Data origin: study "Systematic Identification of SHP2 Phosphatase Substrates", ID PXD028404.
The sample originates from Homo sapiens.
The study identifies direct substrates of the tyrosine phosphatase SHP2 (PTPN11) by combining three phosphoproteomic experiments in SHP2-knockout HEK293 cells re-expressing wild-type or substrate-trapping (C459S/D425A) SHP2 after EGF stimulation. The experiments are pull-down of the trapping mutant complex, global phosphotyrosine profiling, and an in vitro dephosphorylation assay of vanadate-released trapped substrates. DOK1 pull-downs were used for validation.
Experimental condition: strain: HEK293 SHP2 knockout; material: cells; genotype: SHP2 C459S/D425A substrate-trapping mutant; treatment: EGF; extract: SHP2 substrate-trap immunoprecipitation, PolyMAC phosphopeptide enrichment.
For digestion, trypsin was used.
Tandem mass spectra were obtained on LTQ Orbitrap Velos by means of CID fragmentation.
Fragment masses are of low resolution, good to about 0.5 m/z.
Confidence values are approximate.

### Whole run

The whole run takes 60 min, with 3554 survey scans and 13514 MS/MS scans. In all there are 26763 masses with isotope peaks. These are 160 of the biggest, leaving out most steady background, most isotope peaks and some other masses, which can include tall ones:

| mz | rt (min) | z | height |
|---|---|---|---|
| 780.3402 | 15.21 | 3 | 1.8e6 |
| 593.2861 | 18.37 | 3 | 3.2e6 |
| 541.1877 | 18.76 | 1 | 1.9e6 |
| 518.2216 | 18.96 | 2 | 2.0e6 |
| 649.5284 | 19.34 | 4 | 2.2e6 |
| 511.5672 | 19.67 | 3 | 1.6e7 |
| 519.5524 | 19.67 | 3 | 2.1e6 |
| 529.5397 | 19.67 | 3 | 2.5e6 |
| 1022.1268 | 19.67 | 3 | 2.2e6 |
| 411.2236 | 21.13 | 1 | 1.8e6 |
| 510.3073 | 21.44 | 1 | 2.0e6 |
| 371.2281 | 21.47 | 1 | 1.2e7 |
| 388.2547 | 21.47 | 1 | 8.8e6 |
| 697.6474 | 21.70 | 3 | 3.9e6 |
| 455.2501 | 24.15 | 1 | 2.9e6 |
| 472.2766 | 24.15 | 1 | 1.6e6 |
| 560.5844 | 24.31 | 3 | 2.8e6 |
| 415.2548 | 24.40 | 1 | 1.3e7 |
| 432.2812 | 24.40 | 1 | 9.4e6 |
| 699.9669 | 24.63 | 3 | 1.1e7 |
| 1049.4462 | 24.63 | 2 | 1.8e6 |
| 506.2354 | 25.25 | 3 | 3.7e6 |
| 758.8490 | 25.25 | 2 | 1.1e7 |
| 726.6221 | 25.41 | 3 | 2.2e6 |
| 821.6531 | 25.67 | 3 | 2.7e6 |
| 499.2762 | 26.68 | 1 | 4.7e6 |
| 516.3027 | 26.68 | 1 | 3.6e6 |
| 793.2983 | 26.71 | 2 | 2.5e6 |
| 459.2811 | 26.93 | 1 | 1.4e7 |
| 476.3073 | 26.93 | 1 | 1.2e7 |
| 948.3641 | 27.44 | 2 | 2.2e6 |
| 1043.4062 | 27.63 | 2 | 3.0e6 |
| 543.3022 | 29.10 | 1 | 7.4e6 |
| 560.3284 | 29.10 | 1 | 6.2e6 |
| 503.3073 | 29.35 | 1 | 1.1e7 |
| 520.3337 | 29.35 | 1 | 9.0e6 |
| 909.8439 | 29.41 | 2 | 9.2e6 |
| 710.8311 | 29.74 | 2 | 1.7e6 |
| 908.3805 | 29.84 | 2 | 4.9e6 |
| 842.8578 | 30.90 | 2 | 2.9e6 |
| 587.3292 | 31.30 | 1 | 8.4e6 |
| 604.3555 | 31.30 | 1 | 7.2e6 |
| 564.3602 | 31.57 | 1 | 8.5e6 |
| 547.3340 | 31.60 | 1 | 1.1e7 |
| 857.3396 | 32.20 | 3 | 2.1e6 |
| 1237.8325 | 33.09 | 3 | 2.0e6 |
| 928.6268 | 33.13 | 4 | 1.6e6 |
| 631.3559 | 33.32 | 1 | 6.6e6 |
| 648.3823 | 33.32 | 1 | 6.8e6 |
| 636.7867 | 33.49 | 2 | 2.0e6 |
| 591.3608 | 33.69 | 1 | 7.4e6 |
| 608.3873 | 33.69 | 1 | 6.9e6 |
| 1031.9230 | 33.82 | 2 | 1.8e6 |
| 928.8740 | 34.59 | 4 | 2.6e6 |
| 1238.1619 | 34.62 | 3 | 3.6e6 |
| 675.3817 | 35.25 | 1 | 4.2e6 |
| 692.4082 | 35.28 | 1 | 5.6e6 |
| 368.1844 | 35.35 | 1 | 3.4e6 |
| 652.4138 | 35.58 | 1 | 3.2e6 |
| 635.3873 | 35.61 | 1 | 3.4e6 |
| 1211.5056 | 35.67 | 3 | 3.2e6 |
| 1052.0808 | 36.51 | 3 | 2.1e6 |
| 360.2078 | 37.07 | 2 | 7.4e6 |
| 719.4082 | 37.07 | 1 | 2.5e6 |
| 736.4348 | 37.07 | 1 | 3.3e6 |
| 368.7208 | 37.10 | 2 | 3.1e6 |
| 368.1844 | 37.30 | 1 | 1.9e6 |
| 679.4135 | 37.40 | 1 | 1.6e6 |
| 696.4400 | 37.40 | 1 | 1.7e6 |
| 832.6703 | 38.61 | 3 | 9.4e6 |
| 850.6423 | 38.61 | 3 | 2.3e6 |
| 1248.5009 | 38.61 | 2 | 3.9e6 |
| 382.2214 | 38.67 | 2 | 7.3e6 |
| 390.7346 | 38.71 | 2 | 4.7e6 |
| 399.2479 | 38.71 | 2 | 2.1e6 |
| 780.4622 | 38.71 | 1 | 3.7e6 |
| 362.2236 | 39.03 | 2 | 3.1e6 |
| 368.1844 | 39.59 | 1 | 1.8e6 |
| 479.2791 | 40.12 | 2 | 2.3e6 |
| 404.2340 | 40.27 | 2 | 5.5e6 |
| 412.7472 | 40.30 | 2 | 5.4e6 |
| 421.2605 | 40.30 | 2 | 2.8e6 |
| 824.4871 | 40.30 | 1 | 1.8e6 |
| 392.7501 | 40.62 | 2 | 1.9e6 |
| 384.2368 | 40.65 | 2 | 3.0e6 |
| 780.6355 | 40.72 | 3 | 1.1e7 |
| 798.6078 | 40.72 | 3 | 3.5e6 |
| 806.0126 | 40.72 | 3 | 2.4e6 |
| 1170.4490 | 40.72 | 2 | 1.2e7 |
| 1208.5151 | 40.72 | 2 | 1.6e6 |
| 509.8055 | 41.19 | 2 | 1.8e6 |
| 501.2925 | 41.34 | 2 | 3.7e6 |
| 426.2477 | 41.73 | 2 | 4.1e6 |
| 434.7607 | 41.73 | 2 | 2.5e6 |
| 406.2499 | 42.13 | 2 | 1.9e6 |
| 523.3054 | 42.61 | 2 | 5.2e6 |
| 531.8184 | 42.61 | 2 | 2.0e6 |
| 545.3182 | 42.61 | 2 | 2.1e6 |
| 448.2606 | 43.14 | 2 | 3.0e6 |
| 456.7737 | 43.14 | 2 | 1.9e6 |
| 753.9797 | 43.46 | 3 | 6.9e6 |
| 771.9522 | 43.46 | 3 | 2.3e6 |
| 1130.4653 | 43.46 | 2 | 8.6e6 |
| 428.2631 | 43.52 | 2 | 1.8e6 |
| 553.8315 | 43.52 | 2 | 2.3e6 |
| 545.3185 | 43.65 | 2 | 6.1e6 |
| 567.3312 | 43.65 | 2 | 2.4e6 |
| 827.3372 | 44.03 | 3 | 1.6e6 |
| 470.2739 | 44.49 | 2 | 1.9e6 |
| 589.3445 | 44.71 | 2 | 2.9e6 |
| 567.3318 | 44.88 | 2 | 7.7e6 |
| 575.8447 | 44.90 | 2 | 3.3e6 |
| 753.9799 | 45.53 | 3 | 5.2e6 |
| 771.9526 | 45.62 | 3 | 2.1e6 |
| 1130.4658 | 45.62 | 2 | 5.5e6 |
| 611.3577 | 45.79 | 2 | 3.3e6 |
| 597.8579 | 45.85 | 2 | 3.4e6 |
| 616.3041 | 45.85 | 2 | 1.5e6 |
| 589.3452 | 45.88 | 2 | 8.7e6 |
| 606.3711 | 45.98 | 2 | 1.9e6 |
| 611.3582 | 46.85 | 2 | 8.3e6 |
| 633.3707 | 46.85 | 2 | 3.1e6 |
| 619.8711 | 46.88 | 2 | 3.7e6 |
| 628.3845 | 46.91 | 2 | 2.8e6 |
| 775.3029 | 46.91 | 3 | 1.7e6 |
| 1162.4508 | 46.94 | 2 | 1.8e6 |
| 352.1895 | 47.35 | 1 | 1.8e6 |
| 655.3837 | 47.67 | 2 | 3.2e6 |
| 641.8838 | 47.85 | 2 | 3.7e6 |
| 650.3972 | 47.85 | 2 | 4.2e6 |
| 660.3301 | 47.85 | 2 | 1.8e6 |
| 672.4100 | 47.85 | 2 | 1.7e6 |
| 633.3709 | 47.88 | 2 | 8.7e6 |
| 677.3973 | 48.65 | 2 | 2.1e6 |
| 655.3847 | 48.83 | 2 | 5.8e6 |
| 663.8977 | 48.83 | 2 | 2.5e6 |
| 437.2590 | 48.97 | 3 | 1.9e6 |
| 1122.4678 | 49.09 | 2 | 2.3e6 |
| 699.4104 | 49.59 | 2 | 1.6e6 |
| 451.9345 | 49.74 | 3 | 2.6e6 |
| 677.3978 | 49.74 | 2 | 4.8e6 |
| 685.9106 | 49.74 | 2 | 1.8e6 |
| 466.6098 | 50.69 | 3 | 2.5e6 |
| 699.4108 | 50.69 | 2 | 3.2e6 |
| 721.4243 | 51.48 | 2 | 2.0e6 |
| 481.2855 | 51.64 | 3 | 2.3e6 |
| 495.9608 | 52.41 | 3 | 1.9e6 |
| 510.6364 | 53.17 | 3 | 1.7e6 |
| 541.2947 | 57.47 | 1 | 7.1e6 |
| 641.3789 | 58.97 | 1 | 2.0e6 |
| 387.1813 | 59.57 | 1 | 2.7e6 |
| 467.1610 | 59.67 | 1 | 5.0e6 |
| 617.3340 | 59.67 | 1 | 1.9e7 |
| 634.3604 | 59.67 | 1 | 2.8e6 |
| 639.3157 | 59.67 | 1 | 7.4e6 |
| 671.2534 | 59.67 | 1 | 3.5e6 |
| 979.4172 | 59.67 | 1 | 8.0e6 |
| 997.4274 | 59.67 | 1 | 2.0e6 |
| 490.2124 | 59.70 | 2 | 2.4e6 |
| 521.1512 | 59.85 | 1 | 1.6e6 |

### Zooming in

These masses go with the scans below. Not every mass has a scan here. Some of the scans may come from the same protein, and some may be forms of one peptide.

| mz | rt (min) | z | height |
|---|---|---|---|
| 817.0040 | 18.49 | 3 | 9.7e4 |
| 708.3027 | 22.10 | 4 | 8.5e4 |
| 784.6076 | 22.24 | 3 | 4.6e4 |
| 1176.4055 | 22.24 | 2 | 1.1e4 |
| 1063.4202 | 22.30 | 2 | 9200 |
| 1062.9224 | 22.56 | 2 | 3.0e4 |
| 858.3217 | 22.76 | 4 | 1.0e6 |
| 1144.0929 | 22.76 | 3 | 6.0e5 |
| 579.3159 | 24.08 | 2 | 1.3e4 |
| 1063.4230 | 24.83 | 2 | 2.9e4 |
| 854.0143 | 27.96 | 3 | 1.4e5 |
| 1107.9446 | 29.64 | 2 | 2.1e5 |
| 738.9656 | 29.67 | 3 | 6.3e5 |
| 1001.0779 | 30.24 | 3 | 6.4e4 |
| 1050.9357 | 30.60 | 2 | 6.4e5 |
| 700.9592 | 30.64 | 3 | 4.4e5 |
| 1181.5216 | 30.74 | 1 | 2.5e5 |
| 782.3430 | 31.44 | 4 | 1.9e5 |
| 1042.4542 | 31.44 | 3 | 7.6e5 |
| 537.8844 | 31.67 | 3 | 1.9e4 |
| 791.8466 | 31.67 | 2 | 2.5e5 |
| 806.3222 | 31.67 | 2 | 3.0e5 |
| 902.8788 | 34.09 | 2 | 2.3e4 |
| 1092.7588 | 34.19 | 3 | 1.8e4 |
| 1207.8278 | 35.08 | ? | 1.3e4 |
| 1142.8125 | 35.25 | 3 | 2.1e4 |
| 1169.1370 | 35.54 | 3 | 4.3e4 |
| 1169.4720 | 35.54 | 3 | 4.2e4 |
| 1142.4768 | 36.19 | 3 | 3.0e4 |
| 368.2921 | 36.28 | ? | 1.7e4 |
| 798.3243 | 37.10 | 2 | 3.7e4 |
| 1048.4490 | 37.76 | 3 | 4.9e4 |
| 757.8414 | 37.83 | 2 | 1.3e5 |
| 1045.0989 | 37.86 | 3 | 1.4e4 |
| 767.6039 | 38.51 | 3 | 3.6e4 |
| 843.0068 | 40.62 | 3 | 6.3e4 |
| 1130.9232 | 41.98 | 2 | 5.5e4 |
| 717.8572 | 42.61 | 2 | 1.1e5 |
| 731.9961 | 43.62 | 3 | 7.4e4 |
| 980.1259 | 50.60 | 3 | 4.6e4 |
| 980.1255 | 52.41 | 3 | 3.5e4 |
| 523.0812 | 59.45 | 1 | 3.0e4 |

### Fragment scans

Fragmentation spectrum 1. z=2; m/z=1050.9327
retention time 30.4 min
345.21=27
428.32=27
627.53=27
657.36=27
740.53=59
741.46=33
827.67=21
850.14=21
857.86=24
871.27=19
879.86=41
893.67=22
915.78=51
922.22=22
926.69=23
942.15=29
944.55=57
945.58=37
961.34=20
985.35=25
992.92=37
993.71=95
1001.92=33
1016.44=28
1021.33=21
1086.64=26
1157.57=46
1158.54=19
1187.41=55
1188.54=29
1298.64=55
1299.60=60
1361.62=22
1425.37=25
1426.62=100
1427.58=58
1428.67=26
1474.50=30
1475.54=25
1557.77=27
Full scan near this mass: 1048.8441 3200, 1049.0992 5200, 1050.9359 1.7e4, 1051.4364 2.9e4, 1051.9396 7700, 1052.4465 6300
Hits:
- AAEAGGAEEQY[Phospho]GFLTT[Phospho]PTK (85%)
- AAEAGGAEEQY[Phospho]GFLT[Phospho]TPTK (10%)
Localization is not certain.
Source protein: Microtubule-associated protein 1B (MAP1B, P46821)
Ions assigned (top candidate): 345.21 is y3+; 428.32 is y4-H3PO4+; 627.53 is y5+; 657.36 is b8+; 740.53 is y6+; 741.46 is y6+ iso1; 879.86 is y15++; 915.78 is y16++; 944.55 is y8+; 945.58 is y8+ iso1; 1001.92 is precursor-H3PO4++; 1157.57 is b11+; 1158.54 is b11+ iso1; 1187.41 is y9+; 1188.54 is y9+ iso1; 1361.62 is b13+; 1474.50 is b14+; 1475.54 is b14+ iso1; 1557.77 is b15-H2O+

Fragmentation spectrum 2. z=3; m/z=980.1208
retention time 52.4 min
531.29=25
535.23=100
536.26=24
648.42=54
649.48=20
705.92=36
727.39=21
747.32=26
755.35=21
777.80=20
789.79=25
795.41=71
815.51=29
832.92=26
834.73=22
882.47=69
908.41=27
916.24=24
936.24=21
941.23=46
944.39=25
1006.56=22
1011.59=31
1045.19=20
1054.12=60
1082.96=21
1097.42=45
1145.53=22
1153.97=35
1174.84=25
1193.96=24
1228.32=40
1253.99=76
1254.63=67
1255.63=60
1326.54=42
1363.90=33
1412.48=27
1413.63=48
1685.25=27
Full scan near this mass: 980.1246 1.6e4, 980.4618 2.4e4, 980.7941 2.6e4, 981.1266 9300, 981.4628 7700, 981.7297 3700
Hits:
- VLS[Phospho]PLRSPPLIGSESAY[Phospho]ESFLSADDK (40%)
- VLSPLRS[Phospho]PPLIGSESAY[Phospho]ESFLSADDK (25%)
- VLSPLRSPPLIGS[Phospho]ESAY[Phospho]ESFLSADDK (10%)
- VLS[Phospho]PLRS[Phospho]PPLIGSESAYESFLSADDK (5%)
Localization is not certain.
Source protein: Microtubule-associated protein 1B (MAP1B, P46821), if the peptide is right
Ions assigned (top candidate): 535.23 is y5+; 536.26 is y5+ iso1; 648.42 is y6+; 649.48 is y6+ iso1; 755.35 is b14-H2O++ or b14-NH3++; 795.41 is y7+; 882.47 is y8+; 1011.59 is y9+; 1097.42 is y20++ or b20-H3PO4++; 1153.97 is b21-H3PO4++; 1253.99 is b11+; 1254.63 is y10+; 1255.63 is y10+ iso1; 1363.90 is y24++; 1412.48 is y12+

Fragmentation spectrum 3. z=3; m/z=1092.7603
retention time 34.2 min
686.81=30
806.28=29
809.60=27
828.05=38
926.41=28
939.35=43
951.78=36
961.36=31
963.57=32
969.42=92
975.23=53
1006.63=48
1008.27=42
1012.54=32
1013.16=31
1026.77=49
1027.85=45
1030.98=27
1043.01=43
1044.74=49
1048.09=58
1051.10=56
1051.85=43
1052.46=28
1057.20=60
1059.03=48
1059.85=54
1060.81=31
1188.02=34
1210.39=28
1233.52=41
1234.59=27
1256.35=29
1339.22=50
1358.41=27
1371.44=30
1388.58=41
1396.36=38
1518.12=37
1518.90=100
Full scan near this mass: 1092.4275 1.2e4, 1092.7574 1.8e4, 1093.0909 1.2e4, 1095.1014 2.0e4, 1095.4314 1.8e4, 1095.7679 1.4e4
Hits: no reliable match

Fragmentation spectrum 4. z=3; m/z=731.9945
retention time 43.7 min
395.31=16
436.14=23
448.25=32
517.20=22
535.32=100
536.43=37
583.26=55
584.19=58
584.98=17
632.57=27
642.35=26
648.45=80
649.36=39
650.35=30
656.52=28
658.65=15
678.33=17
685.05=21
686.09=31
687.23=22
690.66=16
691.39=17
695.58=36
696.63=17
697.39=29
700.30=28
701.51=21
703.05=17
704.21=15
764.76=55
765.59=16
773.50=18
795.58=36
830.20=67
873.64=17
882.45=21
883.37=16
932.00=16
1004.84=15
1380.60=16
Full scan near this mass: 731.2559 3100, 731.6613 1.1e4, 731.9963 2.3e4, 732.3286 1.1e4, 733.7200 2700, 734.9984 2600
Hits:
- SPPLIGSESAY[Phospho]ESFLSADDK picked at isotope +1 (65%)
- SPPLIGS[Phospho]ESAYESFLSADDK picked at isotope +1 (10%)
- S[Phospho]PPLIGSESAYESFLSADDK picked at isotope +1 (10%)
- SPPLIGSES[Phospho]AYESFLSADDK picked at isotope +1 (5%)
Localization is not certain.
Source protein: Microtubule-associated protein 1B (MAP1B, P46821)
Ions assigned (top candidate): 395.31 is b4+; 448.25 is y4+; 517.20 is y5-H2O+; 535.32 is y5+; 536.43 is y5+ iso1; 648.45 is y6+; 649.36 is y6+ iso1; 656.52 is b12++; 773.50 is b14++; 795.58 is y7+; 830.20 is b15++; 873.64 is b16++; 882.45 is y8+; 1004.84 is y18++; 1380.60 is b13-H2O+

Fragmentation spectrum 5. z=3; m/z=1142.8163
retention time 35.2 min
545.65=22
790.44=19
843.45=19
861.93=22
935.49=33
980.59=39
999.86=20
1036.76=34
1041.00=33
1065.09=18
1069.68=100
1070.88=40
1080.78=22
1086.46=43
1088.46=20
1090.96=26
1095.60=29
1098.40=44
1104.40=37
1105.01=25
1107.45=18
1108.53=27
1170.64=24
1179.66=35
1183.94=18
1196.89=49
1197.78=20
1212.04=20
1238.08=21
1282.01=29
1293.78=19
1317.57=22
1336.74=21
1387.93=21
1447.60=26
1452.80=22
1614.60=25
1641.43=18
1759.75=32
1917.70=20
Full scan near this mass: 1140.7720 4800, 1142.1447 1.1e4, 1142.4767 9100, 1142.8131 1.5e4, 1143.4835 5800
Hits:
- GPAES[+79.9663]PDEGITTTEGEGEC[+58.0055]EQTPEELEPVEK picked at isotope +1 (90%)
Source protein: Microtubule-associated protein 1B (MAP1B, P46821)
Ions assigned: 843.45 is y7+; 935.49 is b10-H3PO4+; 980.59 is y17++; 999.86 is b19++; 1069.68 is y9+; 1170.64 is y10+; 1196.89 is y21++; 1282.01 is y23++; 1336.74 is b13+; 1447.60 is b14-H2O+; 1452.80 is y26++

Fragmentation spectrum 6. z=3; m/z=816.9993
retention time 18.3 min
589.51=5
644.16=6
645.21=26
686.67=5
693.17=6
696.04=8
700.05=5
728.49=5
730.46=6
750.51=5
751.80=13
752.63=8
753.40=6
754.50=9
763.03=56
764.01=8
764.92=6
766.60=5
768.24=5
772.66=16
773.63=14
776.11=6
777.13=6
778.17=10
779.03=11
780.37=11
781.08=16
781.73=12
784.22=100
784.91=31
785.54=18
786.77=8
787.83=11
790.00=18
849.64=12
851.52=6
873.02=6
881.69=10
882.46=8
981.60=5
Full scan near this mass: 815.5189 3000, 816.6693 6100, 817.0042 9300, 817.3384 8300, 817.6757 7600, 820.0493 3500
Hits: unidentified

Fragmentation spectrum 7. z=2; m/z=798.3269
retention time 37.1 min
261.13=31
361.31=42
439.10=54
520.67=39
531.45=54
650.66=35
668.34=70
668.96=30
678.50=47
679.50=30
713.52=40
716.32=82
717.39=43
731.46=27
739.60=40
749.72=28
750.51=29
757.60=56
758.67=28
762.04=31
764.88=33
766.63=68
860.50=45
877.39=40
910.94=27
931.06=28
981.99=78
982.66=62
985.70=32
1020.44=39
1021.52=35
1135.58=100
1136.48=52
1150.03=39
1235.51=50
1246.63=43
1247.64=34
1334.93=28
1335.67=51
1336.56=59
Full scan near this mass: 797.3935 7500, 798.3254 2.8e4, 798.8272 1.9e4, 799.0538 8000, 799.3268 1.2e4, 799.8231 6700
Hits:
- MEAEDY[Phospho]VM[Oxidation]AVVDK (99%)
Source protein: Microtubule-associated protein 1B (MAP1B, P46821)
Ions assigned: 261.13 is b2+; 361.31 is y3+; 531.45 is y5+; 668.34 is y11++; 678.50 is y6+; 1020.44 is y8+; 1135.58 is y9+; 1235.51 is b10+; 1335.67 is y11+

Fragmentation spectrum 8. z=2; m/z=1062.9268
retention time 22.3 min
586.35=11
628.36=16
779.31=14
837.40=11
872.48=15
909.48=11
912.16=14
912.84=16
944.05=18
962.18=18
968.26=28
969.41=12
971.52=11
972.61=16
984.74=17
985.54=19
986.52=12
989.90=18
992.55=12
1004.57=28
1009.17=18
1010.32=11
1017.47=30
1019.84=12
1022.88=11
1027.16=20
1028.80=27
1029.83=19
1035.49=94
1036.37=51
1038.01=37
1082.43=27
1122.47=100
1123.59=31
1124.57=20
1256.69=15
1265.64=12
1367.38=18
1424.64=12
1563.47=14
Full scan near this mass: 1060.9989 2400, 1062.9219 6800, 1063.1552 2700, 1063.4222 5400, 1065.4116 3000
Hits:
- DYNASAS[Phospho]TISPPSSM[Oxidation]EEDK (30%)
- DYNAS[Phospho]ASTISPPSSM[Oxidation]EEDK (20%)
- DYNASAST[Phospho]ISPPSSM[Oxidation]EEDK (5%)
Localization is not certain.
Source protein: Microtubule-associated protein 1B (MAP1B, P46821), if the peptide is right
Ions assigned (top candidate): 872.48 is b8-H2O+; 992.55 is b10-H3PO4+; 1035.49 is y9+; 1036.37 is y9+ iso1; 1122.47 is y10+; 1123.59 is y10+ iso1

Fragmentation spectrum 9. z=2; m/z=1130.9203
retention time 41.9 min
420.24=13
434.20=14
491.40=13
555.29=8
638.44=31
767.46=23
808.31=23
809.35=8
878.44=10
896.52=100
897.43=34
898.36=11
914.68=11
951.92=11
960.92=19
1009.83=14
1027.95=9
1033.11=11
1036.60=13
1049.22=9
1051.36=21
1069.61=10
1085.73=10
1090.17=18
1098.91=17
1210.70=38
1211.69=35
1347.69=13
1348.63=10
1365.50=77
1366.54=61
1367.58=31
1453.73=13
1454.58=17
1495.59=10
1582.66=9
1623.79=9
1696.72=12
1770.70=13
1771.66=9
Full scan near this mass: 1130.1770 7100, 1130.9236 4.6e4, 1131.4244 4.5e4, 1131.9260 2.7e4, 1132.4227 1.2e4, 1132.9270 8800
Hits:
- [Acetyl]-M[Oxidation]EDMNEY[Phospho]SNIEEFAEGSK (75%)
- [Acetyl]-MEDM[Oxidation]NEY[Phospho]SNIEEFAEGSK (25%)
Localization is not certain.
Source protein: Heterogeneous nuclear ribonucleoprotein D-like (HNRNPDL, O14979)
Ions assigned (top candidate): 420.24 is y4+; 434.20 is b3+; 491.40 is y5+; 638.44 is y6+; 767.46 is y7+; 808.31 is b6+; 809.35 is b6+ iso1; 878.44 is y8-H2O+; 896.52 is y8+; 897.43 is y8+ iso1; 914.68 is y15++; 1036.60 is y17++; 1051.36 is b7+; 1210.70 is y11+; 1211.69 is y11+ iso1; 1365.50 is b10+; 1366.54 is b10+ iso1; 1453.73 is y12+; 1582.66 is y13+; 1696.72 is y14+; 1770.70 is b13+; 1771.66 is b13+ iso1

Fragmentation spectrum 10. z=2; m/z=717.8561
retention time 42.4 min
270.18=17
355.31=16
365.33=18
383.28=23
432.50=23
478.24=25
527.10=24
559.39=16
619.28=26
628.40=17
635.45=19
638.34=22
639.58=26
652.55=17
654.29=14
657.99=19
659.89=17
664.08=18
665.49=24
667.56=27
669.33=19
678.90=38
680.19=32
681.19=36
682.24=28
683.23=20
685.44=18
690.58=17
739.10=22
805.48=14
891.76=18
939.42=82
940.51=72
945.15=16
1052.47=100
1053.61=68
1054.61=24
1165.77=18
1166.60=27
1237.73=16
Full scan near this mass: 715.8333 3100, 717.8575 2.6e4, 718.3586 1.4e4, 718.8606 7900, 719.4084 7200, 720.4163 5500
Hits:
- TPAILY[Phospho]TYSGLR (90%)
- TPAILYTY[Phospho]SGLR (5%)
Localization is not certain.
Source protein: Cleavage and polyadenylation specificity factor subunit 7 (CPSF7, Q8N684)
Ions assigned (top candidate): 270.18 is b3+; 355.31 is a4+; 365.33 is b4-H2O+; 383.28 is b4+; 432.50 is y4+; 478.24 is b5-H2O+; 527.10 is y8++; 667.56 is y11++; 939.42 is y7+; 1052.47 is y8+; 1053.61 is y8+ iso1; 1165.77 is y9+

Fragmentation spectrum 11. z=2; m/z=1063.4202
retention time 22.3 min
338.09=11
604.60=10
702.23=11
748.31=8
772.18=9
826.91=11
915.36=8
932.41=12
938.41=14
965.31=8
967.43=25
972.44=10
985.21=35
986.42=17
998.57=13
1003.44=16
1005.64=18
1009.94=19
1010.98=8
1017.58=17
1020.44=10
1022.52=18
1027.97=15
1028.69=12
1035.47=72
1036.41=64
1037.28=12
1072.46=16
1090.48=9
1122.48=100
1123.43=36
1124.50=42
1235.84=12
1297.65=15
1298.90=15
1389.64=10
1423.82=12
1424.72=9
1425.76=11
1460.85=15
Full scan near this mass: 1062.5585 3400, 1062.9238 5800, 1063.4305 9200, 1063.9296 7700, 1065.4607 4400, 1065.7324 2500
Hits:
- DY[Phospho]NASASTISPPSSM[Oxidation]EEDK picked at isotope +1 (85%)
Source protein: Microtubule-associated protein 1B (MAP1B, P46821)
Ions assigned: 702.23 is b6+; 772.18 is b7-NH3+; 826.91 is y16++; 938.41 is y8+; 1003.44 is b9+; 1005.64 is y18++; 1035.47 is y9+; 1072.46 is b10-H2O+; 1090.48 is b10+; 1122.48 is y10+; 1123.43 is y10+ iso1; 1423.82 is y13+; 1424.72 is y13+ iso1

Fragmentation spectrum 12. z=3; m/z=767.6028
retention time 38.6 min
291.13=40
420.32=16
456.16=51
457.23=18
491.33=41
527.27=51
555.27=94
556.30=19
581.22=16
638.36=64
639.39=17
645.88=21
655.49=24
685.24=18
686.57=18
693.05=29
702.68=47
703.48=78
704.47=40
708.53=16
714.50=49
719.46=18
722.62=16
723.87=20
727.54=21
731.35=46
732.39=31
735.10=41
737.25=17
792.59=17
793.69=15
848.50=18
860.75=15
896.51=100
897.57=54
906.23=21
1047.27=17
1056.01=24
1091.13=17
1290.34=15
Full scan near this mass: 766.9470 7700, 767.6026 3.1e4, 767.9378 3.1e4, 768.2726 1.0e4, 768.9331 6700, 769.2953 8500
Hits:
- MEDM[Oxidation]NEY[Phospho]S[Phospho]NIEEFAEGSK picked at isotope +2 (40%)
- M[Oxidation]EDMNEY[Phospho]S[Phospho]NIEEFAEGSK picked at isotope +2 (25%)
- M[Oxidation]EDMN[Deamidated]EY[Phospho]S[Phospho]NIEEFAEGSK picked at isotope +1 (15%)
- M[Oxidation]EDMNEY[Phospho]S[Phospho]N[Deamidated]IEEFAEGSK picked at isotope +1 (5%)
Source protein: Heterogeneous nuclear ribonucleoprotein D-like (HNRNPDL, O14979)
Ions assigned (top candidate): 291.13 is y3+; 420.32 is y4+; 491.33 is y5+; 638.36 is y6+; 639.39 is y6+ iso1; 645.88 is b9++ or y11++; 702.68 is b10++; 896.51 is y8+; 897.57 is y8+ iso1; 1290.34 is b9+

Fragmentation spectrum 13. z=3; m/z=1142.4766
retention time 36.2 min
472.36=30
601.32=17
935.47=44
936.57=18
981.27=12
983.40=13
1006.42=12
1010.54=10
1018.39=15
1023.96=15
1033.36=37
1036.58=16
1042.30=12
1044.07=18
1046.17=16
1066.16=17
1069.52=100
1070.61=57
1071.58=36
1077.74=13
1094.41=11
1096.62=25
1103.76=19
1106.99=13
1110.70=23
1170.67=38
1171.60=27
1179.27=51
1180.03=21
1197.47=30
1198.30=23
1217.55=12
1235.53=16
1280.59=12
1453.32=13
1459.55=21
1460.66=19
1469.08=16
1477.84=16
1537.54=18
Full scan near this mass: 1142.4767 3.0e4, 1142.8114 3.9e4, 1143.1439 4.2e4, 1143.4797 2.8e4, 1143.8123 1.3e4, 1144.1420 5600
Hits:
- GPAES[+79.9663]PDEGITTTEGEGEC[+58.0055]EQTPEELEPVEK (85%)
Source protein: Microtubule-associated protein 1B (MAP1B, P46821)
Ions assigned: 472.36 is y4+; 601.32 is y5+; 935.47 is b10-H3PO4+; 936.57 is b10-H3PO4+ iso1; 981.27 is y17++; 1033.36 is b10+; 1036.58 is y18-H2O++ or b11-H3PO4+; 1069.52 is y9+; 1070.61 is y9+ iso1; 1170.67 is y10+; 1171.60 is y10+ iso1; 1179.27 is b22++; 1197.47 is y21++; 1217.55 is b12-H2O+; 1235.53 is b12+; 1280.59 is y11-H2O+; 1477.84 is b27++

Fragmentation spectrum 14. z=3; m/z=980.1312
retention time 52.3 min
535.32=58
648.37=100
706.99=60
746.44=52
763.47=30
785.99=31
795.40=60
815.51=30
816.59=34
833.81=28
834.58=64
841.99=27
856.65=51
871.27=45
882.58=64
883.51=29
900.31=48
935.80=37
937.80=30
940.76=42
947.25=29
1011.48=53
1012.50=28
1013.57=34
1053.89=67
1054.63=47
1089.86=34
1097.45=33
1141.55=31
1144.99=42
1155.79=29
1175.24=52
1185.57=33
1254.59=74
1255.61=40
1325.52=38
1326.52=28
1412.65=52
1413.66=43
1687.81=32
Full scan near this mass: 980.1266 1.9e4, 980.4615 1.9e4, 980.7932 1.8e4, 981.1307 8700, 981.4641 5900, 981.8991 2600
Hits:
- VLS[Phospho]PLRSPPLIGSESAY[Phospho]ESFLSADDK (75%)
- VLSPLRS[Phospho]PPLIGSESAY[Phospho]ESFLSADDK (15%)
Localization is not certain.
Source protein: Microtubule-associated protein 1B (MAP1B, P46821)
Ions assigned (top candidate): 535.32 is y5+; 648.37 is y6+; 706.99 is y12++; 746.44 is b6+; 795.40 is y7+; 882.58 is y8+; 883.51 is y8+ iso1; 900.31 is y16++; 1011.48 is y9+; 1012.50 is y9+ iso1; 1053.89 is y19++; 1097.45 is y20++ or b20-H3PO4++; 1155.79 is b11-H3PO4+; 1175.24 is y21++; 1254.59 is y10+; 1255.61 is y10+ iso1; 1325.52 is y11+; 1326.52 is y11+ iso1; 1412.65 is y12+; 1413.66 is y12+ iso1

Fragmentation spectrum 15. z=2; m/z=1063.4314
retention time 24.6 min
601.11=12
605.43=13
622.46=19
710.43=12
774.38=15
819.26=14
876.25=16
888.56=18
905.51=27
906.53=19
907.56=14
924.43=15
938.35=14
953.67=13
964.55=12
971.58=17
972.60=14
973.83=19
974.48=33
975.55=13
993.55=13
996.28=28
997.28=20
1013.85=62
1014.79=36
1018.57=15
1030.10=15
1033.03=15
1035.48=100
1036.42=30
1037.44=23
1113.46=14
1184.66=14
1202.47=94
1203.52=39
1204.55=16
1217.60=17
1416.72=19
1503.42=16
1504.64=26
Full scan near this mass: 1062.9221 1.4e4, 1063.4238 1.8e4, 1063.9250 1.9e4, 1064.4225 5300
Hits:
- DYNASASTIS[Phospho]PPSSM[Oxidation]EEDK picked at isotope +1 (60%)
Source protein: Microtubule-associated protein 1B (MAP1B, P46821), if the peptide is right
Ions assigned: 605.43 is b6-NH3+; 622.46 is b6+; 905.51 is b9-H2O+; 906.53 is b9-H2O+ iso1; 938.35 is y8+; 1013.85 is precursor-H3PO4++; 1035.48 is y9+; 1036.42 is y9+ iso1; 1202.47 is y10+; 1203.52 is y10+ iso1; 1217.60 is y11-H3PO4+; 1416.72 is y12+; 1503.42 is y13+

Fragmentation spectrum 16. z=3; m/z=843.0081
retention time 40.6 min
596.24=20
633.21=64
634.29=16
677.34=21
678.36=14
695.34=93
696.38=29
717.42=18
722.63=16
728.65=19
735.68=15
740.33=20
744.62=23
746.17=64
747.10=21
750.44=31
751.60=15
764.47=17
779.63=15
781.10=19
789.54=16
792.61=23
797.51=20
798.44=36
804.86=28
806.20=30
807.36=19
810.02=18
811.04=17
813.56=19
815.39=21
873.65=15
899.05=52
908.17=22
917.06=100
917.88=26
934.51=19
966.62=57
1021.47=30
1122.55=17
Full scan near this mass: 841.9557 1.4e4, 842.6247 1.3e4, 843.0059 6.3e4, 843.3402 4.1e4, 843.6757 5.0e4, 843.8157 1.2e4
Hits:
- [Gln->pyro-Glu]-QGSPDQVS[Phospho]PVSEMTSTSLY[Phospho]QDK (70%)
- [Gln->pyro-Glu]-QGSPDQVSPVS[Phospho]EMTSTSLY[Phospho]QDK (15%)
Localization is not certain.
Source protein: Microtubule-associated protein 1B (MAP1B, P46821)
Ions assigned (top candidate): 596.24 is b6+; 633.21 is y4+; 634.29 is y4+ iso1; 677.34 is b7-H2O+; 695.34 is b7+; 696.38 is b7+ iso1; 746.17 is y5+; 747.10 is y5+ iso1; 797.51 is b15++; 815.39 is y6-H2O+; 899.05 is b18-H3PO4++; 917.06 is y15++; 934.51 is y7+; 966.62 is y16++; 1021.47 is y8+; 1122.55 is y9+

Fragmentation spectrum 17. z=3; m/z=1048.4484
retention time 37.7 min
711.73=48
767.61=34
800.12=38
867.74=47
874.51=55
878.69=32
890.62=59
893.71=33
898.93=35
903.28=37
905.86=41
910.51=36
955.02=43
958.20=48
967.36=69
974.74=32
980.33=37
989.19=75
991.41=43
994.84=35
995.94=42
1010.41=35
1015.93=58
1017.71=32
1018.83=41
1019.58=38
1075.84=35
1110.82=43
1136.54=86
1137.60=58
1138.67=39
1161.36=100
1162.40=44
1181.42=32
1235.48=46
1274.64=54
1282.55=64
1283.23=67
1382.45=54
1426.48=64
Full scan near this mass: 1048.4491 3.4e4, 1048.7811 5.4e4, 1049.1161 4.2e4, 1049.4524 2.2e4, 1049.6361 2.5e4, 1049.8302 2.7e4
Hits:
- YESSLY[Phospho]SQEY[Phospho]SKPADVTPLNGFSEGSK (45%)
- YESSLY[Phospho]SQEYS[Phospho]KPADVTPLNGFSEGSK (10%)
- YESSLYS[Phospho]QEY[Phospho]SKPADVTPLNGFSEGSK (10%)
- YESSLY[Phospho]S[Phospho]QEYSKPADVTPLNGFSEGSK (5%)
Localization is not certain.
Source protein: Microtubule-associated protein 1B (MAP1B, P46821), if the peptide is right
Ions assigned (top candidate): 867.74 is y17++; 955.02 is b15++; 989.19 is y18++; 1136.54 is y11+; 1137.60 is y11+ iso1; 1161.36 is y21++; 1235.48 is y12+; 1282.55 is y22++; 1426.48 is y25++

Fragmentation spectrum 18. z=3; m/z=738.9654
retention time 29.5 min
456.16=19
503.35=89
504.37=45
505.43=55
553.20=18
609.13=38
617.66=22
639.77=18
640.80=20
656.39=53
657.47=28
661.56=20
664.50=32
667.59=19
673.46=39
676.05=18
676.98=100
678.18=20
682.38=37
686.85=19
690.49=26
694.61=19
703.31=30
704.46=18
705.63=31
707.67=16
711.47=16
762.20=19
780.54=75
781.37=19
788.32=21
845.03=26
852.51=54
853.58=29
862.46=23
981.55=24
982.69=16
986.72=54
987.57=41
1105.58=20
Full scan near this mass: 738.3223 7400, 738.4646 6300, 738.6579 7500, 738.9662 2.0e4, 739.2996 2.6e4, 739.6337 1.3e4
Hits:
- DKPSVEPVEEY[Phospho]DY[Phospho]EDLK (99%)
Source protein: HBS1-like protein (HBS1L, Q9Y450)
Ions assigned: 504.37 is y4+; 617.66 is y8++; 656.39 is b6+; 657.47 is b6+ iso1; 682.38 is y9++; 780.54 is y11++; 845.03 is y12++; 852.51 is b8+; 853.58 is b8+ iso1; 862.46 is y6+; 981.55 is b9+; 982.69 is b9+ iso1; 986.72 is y15++

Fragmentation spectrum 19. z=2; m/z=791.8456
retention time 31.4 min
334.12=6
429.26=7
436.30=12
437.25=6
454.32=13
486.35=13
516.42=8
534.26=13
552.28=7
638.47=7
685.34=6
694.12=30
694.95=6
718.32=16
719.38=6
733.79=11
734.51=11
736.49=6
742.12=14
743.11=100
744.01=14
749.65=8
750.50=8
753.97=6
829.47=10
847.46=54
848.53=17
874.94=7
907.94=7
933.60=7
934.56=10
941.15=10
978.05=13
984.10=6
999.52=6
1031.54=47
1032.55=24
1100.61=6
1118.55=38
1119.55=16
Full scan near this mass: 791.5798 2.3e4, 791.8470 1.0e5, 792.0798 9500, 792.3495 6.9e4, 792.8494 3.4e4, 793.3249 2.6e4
Hits:
- S[Phospho]PSLSPSPPS[Phospho]PLEK (85%)
- SPS[Phospho]LSPSPPS[Phospho]PLEK (5%)
Localization is not certain.
Source protein: Microtubule-associated protein 1B (MAP1B, P46821)
Ions assigned (top candidate): 334.12 is b3-H2O+; 454.32 is b5-H3PO4+; 486.35 is y4+; 516.42 is y9++; 534.26 is b5-H2O+; 552.28 is b5+; 638.47 is b7-H3PO4+; 718.32 is b7-H2O+; 719.38 is b7-H2O+ iso1; 736.49 is b7+; 743.11 is precursor-H3PO4++; 749.65 is y7-H3PO4+; 750.50 is y6+; 829.47 is y7-H2O+; 847.46 is y7+; 848.53 is y7+ iso1; 933.60 is y9-H3PO4+; 934.56 is y8+; 999.52 is b10-H3PO4+; 1031.54 is y9+; 1032.55 is y9+ iso1; 1100.61 is y10-H2O+; 1118.55 is y10+; 1119.55 is y10+ iso1

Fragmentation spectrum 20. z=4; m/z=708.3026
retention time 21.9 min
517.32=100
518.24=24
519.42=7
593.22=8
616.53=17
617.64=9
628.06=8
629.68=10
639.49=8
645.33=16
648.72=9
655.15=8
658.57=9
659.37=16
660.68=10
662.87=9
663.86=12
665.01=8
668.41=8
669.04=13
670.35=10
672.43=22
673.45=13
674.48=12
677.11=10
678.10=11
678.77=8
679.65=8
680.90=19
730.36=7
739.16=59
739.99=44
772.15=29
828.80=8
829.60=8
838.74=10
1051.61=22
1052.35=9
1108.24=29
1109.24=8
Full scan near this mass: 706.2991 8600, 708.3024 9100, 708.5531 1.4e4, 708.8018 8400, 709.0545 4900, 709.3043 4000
Hits:
- AHS[Phospho]RDSSDS[Phospho]ADGRATPSENLVPSSAR (10%)
- AHSRDS[Phospho]SDS[Phospho]ADGRATPSENLVPSSAR (10%)
- AHSRDSS[Phospho]DS[Phospho]ADGRATPSENLVPSSAR (10%)
- AHS[Phospho]RDSS[Phospho]DSADGRATPSENLVPSSAR (10%)
Localization is not certain.
Source protein: Cleavage and polyadenylation specificity factor subunit 7 (CPSF7, Q8N684), if the peptide is right
Ions assigned (top candidate): 517.32 is y5+; 518.24 is y5+ iso1; 616.53 is y6+; 617.64 is y6+ iso1; 645.33 is b11++; 739.16 is b20+++; 1051.61 is b19++

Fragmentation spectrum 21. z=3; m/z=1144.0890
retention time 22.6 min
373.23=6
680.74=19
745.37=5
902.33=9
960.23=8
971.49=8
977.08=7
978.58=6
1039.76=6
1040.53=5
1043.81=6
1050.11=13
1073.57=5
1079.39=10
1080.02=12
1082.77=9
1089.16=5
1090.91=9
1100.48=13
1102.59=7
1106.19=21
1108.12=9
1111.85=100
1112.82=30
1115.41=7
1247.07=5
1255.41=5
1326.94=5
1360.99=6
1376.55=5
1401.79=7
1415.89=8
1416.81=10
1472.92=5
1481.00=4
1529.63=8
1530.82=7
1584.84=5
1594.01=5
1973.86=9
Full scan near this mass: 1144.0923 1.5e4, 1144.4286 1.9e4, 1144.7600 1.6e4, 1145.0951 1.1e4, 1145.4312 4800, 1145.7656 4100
Hits:
- GEAEQS[Phospho]EEEADEEDKAEDAREEEY[Phospho]EPEK (90%)
Source protein: Microtubule-associated protein 1B (MAP1B, P46821)
Ions assigned: 373.23 is y3+; 680.74 is y10++; 745.37 is y5+; 902.33 is y14++; 977.08 is b24+++; 1079.39 is y17-H2O++; 1111.85 is precursor-H3PO4+++; 1115.41 is y8-NH3+; 1255.41 is b11+; 1415.89 is b24-H3PO4++; 1481.00 is b25-H3PO4++; 1529.63 is b25++; 1594.01 is b27-H3PO4++; 1973.86 is b18-H3PO4+

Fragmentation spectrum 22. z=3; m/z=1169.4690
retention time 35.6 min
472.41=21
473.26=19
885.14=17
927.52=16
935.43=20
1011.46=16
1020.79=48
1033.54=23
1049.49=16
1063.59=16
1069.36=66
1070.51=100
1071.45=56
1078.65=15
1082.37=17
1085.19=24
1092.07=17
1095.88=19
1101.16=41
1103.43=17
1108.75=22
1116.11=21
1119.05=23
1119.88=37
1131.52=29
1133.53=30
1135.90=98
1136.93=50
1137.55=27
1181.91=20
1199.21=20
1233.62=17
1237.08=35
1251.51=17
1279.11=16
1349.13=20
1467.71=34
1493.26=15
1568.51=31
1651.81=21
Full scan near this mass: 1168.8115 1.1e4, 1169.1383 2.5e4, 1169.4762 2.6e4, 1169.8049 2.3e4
Hits:
- GPAES[+79.9663]PDEGITTTEGEGEC[+58.0055]EQT[+79.9663]PEELEPVEK picked at isotope +1 (60%)
Source protein: Microtubule-associated protein 1B (MAP1B, P46821), if the peptide is right
Ions assigned: 472.41 is y4+; 935.43 is b10-H3PO4+; 1020.79 is y17++; 1033.54 is b10+; 1069.36 is y9+; 1119.88 is b21-H2O++; 1137.55 is b12-H3PO4+ or y20-H3PO4++; 1233.62 is y10-NH3+; 1237.08 is y21++; 1651.81 is b16+ or y13-NH3+

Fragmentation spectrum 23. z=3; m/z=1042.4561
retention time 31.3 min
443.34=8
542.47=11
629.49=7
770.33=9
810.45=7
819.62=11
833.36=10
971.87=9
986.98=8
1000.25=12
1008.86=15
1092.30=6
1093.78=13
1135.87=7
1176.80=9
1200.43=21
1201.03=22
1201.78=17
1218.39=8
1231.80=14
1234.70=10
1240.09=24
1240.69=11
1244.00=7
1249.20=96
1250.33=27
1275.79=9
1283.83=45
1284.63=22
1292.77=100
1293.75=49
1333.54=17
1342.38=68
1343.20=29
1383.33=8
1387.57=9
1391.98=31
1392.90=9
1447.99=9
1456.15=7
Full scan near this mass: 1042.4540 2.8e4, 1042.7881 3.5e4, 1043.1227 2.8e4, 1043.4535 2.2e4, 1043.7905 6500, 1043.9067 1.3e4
Hits:
- TLEVVSPSQSVTGSAGHTPY[Phospho]Y[Phospho]QSPTDEK (25%)
- TLEVVSPSQSVTGSAGHTPYY[Phospho]QS[Phospho]PTDEK (15%)
- TLEVVSPSQSVTGSAGHTPY[Phospho]YQS[Phospho]PTDEK (10%)
- TLEVVSPSQSVTGSAGHT[Phospho]PYYQS[Phospho]PTDEK (5%)
Localization is not certain.
Source protein: Microtubule-associated protein 1B (MAP1B, P46821), if the peptide is right
Ions assigned (top candidate): 443.34 is b4+; 542.47 is b5+; 629.49 is b6+; 810.45 is b17-H2O++; 819.62 is b17++; 833.36 is y22+++; 1000.25 is y17++; 1008.86 is y27+++; 1200.43 is y21++; 1240.09 is y22-H2O++; 1249.20 is y22++; 1292.77 is y23++; 1342.38 is y24++; 1387.57 is y10+; 1391.98 is y25++; 1456.15 is y26++

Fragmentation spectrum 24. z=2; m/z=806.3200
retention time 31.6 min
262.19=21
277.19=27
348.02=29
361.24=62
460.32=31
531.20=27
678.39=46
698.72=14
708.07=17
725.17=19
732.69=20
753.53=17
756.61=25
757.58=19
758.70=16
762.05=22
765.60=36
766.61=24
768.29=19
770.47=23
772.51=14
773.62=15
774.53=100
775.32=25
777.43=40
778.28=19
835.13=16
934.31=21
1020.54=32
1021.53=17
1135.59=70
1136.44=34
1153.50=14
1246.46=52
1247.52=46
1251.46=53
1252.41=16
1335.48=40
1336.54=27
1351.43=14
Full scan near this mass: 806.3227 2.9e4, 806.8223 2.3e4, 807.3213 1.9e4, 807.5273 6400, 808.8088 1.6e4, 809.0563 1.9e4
Relative to scan 7, the neutral mass is about 15.99 Da heavier. The peaks in common include that scan's y3+, y5+, y6+, y8+, y9+ and y11+. Shifted by that mass: scan 7's b2+ to 277.19, b10+ to 1251.46.
Hits:
- M[Oxidation]EAEDY[Phospho]VM[Oxidation]AVVDK (99%)
Source protein: Microtubule-associated protein 1B (MAP1B, P46821)
Ions assigned: 262.19 is y2+; 277.19 is b2+; 348.02 is b3+; 361.24 is y3+; 460.32 is y4+; 531.20 is y5+; 678.39 is y6+; 732.69 is y12++; 777.43 is y7+; 778.28 is y7+ iso1; 835.13 is b6+; 934.31 is b7+; 1020.54 is y8+; 1021.53 is y8+ iso1; 1135.59 is y9+; 1136.44 is y9+ iso1; 1251.46 is b10+; 1252.41 is b10+ iso1; 1335.48 is y11+; 1336.54 is y11+ iso1

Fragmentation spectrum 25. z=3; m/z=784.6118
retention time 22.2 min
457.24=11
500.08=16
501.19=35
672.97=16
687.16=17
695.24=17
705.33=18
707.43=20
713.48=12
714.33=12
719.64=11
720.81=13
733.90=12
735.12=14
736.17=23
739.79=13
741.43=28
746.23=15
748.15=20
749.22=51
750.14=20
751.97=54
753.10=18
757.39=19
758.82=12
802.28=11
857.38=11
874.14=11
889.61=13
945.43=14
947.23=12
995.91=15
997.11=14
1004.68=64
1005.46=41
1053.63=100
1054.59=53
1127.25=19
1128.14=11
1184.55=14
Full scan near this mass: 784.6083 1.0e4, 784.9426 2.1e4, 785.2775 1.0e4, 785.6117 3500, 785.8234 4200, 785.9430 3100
Hits:
- VFDDES[Phospho]DEKEDEEY[Phospho]ADEK (99%)
Source protein: 17S U2 SnRNP complex component HTATSF1 (HTATSF1, O43719)
Ions assigned: 695.24 is b11++; 705.33 is y5+; 751.97 is precursor-H3PO4+++; 874.14 is y13++; 889.61 is y14-H3PO4++; 995.91 is y15++; 1004.68 is y16-H3PO4++; 1053.63 is y16++; 1127.25 is y17++ or b9-H2O+

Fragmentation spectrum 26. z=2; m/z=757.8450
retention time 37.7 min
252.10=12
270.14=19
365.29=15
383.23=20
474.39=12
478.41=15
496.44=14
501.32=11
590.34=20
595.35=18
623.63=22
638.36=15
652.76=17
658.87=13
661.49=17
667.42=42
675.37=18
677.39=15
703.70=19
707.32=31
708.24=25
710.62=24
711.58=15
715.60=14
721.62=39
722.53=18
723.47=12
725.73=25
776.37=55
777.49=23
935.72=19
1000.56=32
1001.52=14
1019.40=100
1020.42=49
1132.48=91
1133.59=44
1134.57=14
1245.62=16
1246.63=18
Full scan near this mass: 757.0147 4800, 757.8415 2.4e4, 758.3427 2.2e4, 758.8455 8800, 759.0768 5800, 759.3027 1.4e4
Compared with scan 10, this peptide measures about 79.98 Da heavier. The peaks in common include scan 10's b3+ and b4+. Moved by the same mass, divided by the ion's charge: scan 10's y7+ to 1019.40, y8+ to 1132.48, y9+ to 1245.62, y11++ to 707.32.
Hits:
- TPAILY[Phospho]TY[Phospho]SGLR (90%)
Source protein: Cleavage and polyadenylation specificity factor subunit 7 (CPSF7, Q8N684)
Ions assigned: 252.10 is b3-H2O+; 270.14 is b3+; 365.29 is b4-H2O+; 383.23 is b4+; 478.41 is b5-H2O+; 496.44 is b5+; 501.32 is y7-H2O++; 623.63 is y9++; 658.87 is y10++; 675.37 is y5+; 707.32 is y11++; 776.37 is y6+; 777.49 is y6+ iso1; 1019.40 is y7+; 1020.42 is y7+ iso1; 1132.48 is y8+; 1133.59 is y8+ iso1; 1245.62 is y9+

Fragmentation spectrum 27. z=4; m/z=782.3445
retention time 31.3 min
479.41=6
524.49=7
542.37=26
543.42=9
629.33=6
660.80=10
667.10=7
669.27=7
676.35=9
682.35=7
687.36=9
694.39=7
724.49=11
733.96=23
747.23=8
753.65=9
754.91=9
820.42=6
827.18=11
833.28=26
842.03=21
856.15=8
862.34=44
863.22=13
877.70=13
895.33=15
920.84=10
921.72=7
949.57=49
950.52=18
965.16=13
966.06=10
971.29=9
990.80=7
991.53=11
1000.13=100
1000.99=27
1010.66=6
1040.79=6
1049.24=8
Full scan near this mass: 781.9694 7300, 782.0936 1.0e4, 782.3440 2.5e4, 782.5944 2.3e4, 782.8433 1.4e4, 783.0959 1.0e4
Hits:
- TLEVVSPSQSVTGSAGHTPY[Phospho]Y[Phospho]QSPTDEK picked at isotope +1 (35%)
- TLEVVSPSQSVTGSAGHTPYY[Phospho]QS[Phospho]PTDEK picked at isotope +1 (10%)
- TLEVVSPSQSVTGSAGHT[Phospho]PY[Phospho]YQSPTDEK picked at isotope +1 (10%)
- TLEVVSPSQSVTGSAGHTPY[Phospho]YQS[Phospho]PTDEK picked at isotope +1 (5%)
Localization is not certain.
Source protein: Microtubule-associated protein 1B (MAP1B, P46821), if the peptide is right
Ions assigned (top candidate): 542.37 is b5+; 543.42 is b5+ iso1; 629.33 is b6+; 667.10 is y17+++; 676.35 is y6+; 833.28 is y22+++; 842.03 is y13++; 862.34 is y23+++; 877.70 is y14++; 895.33 is y24+++; 920.84 is y15++; 949.57 is y16++; 971.29 is y26+++; 990.80 is y17-H2O++; 1000.13 is y17++; 1010.66 is b10-H2O+

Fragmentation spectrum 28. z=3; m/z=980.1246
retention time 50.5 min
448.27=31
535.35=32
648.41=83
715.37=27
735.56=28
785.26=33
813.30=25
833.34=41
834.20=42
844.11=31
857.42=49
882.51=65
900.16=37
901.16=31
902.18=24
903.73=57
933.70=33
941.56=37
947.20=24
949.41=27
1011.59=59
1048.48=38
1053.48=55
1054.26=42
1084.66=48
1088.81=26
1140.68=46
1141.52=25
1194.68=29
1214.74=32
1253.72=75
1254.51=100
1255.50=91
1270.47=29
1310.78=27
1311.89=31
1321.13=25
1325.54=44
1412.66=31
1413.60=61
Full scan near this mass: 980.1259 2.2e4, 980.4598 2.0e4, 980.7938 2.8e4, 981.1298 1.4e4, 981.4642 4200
Hits:
- VLS[Phospho]PLRSPPLIGSESAY[Phospho]ESFLSADDK (60%)
- VLSPLRS[Phospho]PPLIGSESAY[Phospho]ESFLSADDK (25%)
Localization is not certain.
Source protein: Microtubule-associated protein 1B (MAP1B, P46821)
Ions assigned (top candidate): 448.27 is y4+; 535.35 is y5+; 648.41 is y6+; 715.37 is b14-H3PO4++; 735.56 is b7-H3PO4+; 833.34 is b7+; 882.51 is y8+; 900.16 is y16++; 1011.59 is y9+; 1053.48 is y19++; 1140.68 is b10+; 1141.52 is b10+ iso1; 1253.72 is b11+; 1254.51 is y10+; 1255.50 is y10+ iso1; 1310.78 is b12+; 1325.54 is y11+; 1412.66 is y12+

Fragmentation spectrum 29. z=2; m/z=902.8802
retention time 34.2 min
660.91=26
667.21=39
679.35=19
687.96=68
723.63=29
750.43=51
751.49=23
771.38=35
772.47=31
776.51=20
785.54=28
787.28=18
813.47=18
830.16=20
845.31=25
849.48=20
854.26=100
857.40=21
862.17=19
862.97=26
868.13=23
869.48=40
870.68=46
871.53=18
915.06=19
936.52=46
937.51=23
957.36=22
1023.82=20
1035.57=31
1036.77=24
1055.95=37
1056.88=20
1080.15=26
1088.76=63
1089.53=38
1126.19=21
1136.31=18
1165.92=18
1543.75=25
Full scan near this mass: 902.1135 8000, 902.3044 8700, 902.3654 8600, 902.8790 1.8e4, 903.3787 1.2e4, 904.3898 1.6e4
Hits:
- GSSGNAS[+79.9663]EVSVAC[+58.0055]LTER (75%)
- GS[+79.9663]SGNASEVSVAC[+58.0055]LTER (5%)
- GSS[+79.9663]GNASEVSVAC[+58.0055]LTER (5%)
Localization is not certain.
Source protein: Cytospin-A (SPECC1L, Q69YQ0)
Ions assigned (top candidate): 679.35 is y5+; 750.43 is y6+; 751.49 is y6+ iso1; 771.38 is b9-H3PO4+; 849.48 is y7+; 854.26 is precursor-H3PO4++; 869.48 is b9+; 936.52 is y8+; 937.51 is y8+ iso1; 957.36 is b11-H3PO4+; 1035.57 is y9+

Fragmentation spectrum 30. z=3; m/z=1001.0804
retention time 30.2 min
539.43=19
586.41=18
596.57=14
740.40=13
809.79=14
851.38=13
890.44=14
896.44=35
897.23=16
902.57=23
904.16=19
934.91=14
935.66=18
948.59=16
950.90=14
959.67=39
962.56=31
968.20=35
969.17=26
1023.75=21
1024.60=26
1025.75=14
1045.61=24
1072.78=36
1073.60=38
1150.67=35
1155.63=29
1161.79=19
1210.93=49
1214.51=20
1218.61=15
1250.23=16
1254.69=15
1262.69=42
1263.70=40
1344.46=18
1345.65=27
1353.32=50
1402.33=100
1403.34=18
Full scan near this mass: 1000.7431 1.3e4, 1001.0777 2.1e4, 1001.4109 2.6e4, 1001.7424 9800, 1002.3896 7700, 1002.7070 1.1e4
Hits:
- M[+15.9949]C[+58.0055]YVPSPVLASVGDTDFGY[+79.9663]GKGKC[+58.0055]S[+79.9663]K (20%)
- M[+15.9949]C[+58.0055]YVPSPVLASVGDT[+79.9663]DFGY[+79.9663]GKGKC[+58.0055]SK (5%)
- M[+15.9949]C[+58.0055]YVPS[+79.9663]PVLASVGDTDFGYGKGKC[+58.0055]S[+79.9663]K (5%)
Localization is not certain.
Source protein: Endosome-associated-trafficking regulator 1 (ENTR1, Q96C92), if the peptide is right
Ions assigned (top candidate): 890.44 is y15++; 948.59 is b18-H2O++; 968.20 is precursor-H3PO4+++; 1344.46 is b24++

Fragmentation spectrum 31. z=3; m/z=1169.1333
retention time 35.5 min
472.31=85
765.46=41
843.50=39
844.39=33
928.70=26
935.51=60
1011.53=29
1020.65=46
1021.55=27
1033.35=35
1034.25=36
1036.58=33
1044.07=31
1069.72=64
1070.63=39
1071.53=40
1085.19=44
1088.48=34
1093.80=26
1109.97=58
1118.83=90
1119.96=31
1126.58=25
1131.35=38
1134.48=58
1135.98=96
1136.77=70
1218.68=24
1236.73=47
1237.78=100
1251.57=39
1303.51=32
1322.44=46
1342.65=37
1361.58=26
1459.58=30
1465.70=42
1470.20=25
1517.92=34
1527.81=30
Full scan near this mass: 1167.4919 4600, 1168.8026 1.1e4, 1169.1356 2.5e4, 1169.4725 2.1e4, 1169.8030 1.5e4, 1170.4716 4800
Relative to scan 13, this peptide measures about 79.97 Da heavier. Recurring here: scan 13's b10+, y4+ and y9+. Moved by the same mass, divided by the ion's charge: that scan's b27++ to 1517.92.
Hits:
- GPAES[+79.9663]PDEGITTTEGEGEC[+58.0055]EQT[+79.9663]PEELEPVEK (90%)
Source protein: Microtubule-associated protein 1B (MAP1B, P46821)
Ions assigned: 472.31 is y4+; 843.50 is y7+; 935.51 is b10-H3PO4+; 1033.35 is b10+; 1036.58 is b11-H3PO4+ or y18-H3PO4++; 1069.72 is y9+; 1070.63 is y9+ iso1; 1134.48 is b11+; 1135.98 is y19++; 1218.68 is b23-H3PO4++; 1322.44 is y23++; 1361.58 is y11-NH3+; 1465.70 is b14+; 1517.92 is b27++

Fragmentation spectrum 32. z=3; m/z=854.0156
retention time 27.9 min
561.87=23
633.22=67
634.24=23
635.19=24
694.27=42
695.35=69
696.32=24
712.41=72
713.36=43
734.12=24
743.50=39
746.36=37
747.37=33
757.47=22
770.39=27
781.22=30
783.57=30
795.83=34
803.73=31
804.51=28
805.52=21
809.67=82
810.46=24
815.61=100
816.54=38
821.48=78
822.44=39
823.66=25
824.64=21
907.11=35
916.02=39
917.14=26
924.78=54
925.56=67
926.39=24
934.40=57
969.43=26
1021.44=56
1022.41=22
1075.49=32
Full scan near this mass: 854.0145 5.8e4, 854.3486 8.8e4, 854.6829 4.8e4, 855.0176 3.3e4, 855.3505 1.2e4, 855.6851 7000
Hits:
- QGSPDQVS[Phospho]PVSEM[Oxidation]TSTSLY[Phospho]QDK (75%)
- QGSPDQVSPVS[Phospho]EM[Oxidation]TSTSLY[Phospho]QDK (10%)
Localization is not certain.
Source protein: Microtubule-associated protein 1B (MAP1B, P46821)
Ions assigned (top candidate): 561.87 is y9++; 633.22 is y4+; 634.24 is y4+ iso1; 635.19 is y10++; 712.41 is b7+; 713.36 is b7+ iso1; 743.50 is y12++; 746.36 is y5+; 770.39 is b14++; 815.61 is b16-H3PO4++; 821.48 is precursor-H3PO4+++; 924.78 is y15++; 934.40 is y7+; 1021.44 is y8+; 1022.41 is y8+ iso1; 1075.49 is b10+

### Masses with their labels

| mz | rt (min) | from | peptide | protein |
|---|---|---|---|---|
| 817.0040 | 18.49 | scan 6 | unassigned | - |
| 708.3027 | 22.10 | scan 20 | AHS[Phospho]RDSSDS[Phospho]ADGRATPSENLVPSSAR (only a guess) | CPSF7, if the peptide is right |
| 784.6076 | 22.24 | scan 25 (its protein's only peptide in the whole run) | VFDDES[Phospho]DEKEDEEY[Phospho]ADEK | HTATSF1 (rests on one peptide) |
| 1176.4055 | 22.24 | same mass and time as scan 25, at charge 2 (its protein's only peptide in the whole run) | VFDDES[Phospho]DEKEDEEY[Phospho]ADEK | HTATSF1 (rests on one peptide) |
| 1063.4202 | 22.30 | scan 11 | DY[Phospho]NASASTISPPSSM[Oxidation]EEDK picked at isotope +1 | MAP1B |
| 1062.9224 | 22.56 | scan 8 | DYNASAS[Phospho]TISPPSSM[Oxidation]EEDK (only a guess) | MAP1B, if the peptide is right |
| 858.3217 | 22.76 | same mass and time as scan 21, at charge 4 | GEAEQS[Phospho]EEEADEEDKAEDAREEEY[Phospho]EPEK | MAP1B |
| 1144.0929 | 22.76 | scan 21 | GEAEQS[Phospho]EEEADEEDKAEDAREEEY[Phospho]EPEK | MAP1B |
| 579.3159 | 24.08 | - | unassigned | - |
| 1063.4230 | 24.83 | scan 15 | DYNASASTIS[Phospho]PPSSM[Oxidation]EEDK picked at isotope +1 (uncertain) | MAP1B, if the peptide is right |
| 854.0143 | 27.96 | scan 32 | QGSPDQVS[Phospho]PVSEM[Oxidation]TSTSLY[Phospho]QDK (site uncertain) | MAP1B |
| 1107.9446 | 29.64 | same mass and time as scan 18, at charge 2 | DKPSVEPVEEY[Phospho]DY[Phospho]EDLK | HBS1L |
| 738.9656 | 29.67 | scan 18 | DKPSVEPVEEY[Phospho]DY[Phospho]EDLK | HBS1L |
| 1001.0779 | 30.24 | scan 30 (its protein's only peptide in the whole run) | M[+15.9949]C[+58.0055]YVPSPVLASVGDTDFGY[+79.9663]GKGKC[+58.0055]S[+79.9663]K (only a guess) | ENTR1, if the peptide is right (rests on one peptide) |
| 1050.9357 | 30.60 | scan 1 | AAEAGGAEEQY[Phospho]GFLTT[Phospho]PTK (site uncertain) | MAP1B |
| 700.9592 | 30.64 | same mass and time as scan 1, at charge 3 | AAEAGGAEEQY[Phospho]GFLTT[Phospho]PTK (site uncertain) | MAP1B |
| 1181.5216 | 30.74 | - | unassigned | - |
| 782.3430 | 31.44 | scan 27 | TLEVVSPSQSVTGSAGHTPY[Phospho]Y[Phospho]QSPTDEK picked at isotope +1 (only a guess) | MAP1B, if the peptide is right |
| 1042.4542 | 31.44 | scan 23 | TLEVVSPSQSVTGSAGHTPY[Phospho]Y[Phospho]QSPTDEK (only a guess) | MAP1B, if the peptide is right |
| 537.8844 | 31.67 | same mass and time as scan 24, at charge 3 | M[Oxidation]EAEDY[Phospho]VM[Oxidation]AVVDK | MAP1B |
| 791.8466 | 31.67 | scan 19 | S[Phospho]PSLSPSPPS[Phospho]PLEK (site uncertain) | MAP1B |
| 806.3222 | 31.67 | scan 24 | M[Oxidation]EAEDY[Phospho]VM[Oxidation]AVVDK | MAP1B |
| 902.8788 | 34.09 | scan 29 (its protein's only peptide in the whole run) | GSSGNAS[+79.9663]EVSVAC[+58.0055]LTER (site uncertain) | SPECC1L (rests on one peptide) |
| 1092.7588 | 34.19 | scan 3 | unassigned | - |
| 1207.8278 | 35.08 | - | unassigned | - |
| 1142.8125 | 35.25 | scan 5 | GPAES[+79.9663]PDEGITTTEGEGEC[+58.0055]EQTPEELEPVEK picked at isotope +1 | MAP1B |
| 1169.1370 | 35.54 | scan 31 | GPAES[+79.9663]PDEGITTTEGEGEC[+58.0055]EQT[+79.9663]PEELEPVEK | MAP1B |
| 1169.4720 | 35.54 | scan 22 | GPAES[+79.9663]PDEGITTTEGEGEC[+58.0055]EQT[+79.9663]PEELEPVEK picked at isotope +1 (uncertain) | MAP1B, if the peptide is right |
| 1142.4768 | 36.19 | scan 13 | GPAES[+79.9663]PDEGITTTEGEGEC[+58.0055]EQTPEELEPVEK | MAP1B |
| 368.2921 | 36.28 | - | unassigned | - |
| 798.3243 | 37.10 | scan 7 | MEAEDY[Phospho]VM[Oxidation]AVVDK | MAP1B |
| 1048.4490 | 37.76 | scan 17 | YESSLY[Phospho]SQEY[Phospho]SKPADVTPLNGFSEGSK (only a guess) | MAP1B, if the peptide is right |
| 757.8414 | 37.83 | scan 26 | TPAILY[Phospho]TY[Phospho]SGLR | CPSF7 |
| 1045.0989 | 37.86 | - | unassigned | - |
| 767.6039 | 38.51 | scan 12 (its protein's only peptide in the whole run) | MEDM[Oxidation]NEY[Phospho]S[Phospho]NIEEFAEGSK picked at isotope +2 (modification uncertain) | HNRNPDL (rests on one peptide) |
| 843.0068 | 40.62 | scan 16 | [Gln->pyro-Glu]-QGSPDQVS[Phospho]PVSEMTSTSLY[Phospho]QDK (site uncertain) | MAP1B |
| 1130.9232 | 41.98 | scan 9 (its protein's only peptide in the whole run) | [Acetyl]-M[Oxidation]EDMNEY[Phospho]SNIEEFAEGSK (site uncertain) | HNRNPDL (rests on one peptide) |
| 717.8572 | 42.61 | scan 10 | TPAILY[Phospho]TYSGLR (site uncertain) | CPSF7 |
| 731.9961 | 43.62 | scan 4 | SPPLIGSESAY[Phospho]ESFLSADDK picked at isotope +1 (site uncertain) | MAP1B |
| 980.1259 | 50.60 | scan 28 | VLS[Phospho]PLRSPPLIGSESAY[Phospho]ESFLSADDK (site uncertain) | MAP1B |
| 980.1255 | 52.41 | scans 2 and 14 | VLS[Phospho]PLRSPPLIGSESAY[Phospho]ESFLSADDK (site uncertain) | MAP1B |
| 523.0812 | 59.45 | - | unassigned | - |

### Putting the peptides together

- Scans 1, 4, 5, 7, 11, 13, 14, 16, 19, 21, 24, 28, 31 and 32: 9 peptides of Microtubule-associated protein 1B (MAP1B, P46821). These scans cover residues 887-917, 1011-1070, 1199-1217, 1256-1269, 1394-1419 and 1436-1457 of its 2468 residues. Scans 2, 8, 15, 17, 22, 23 and 27 may belong here too.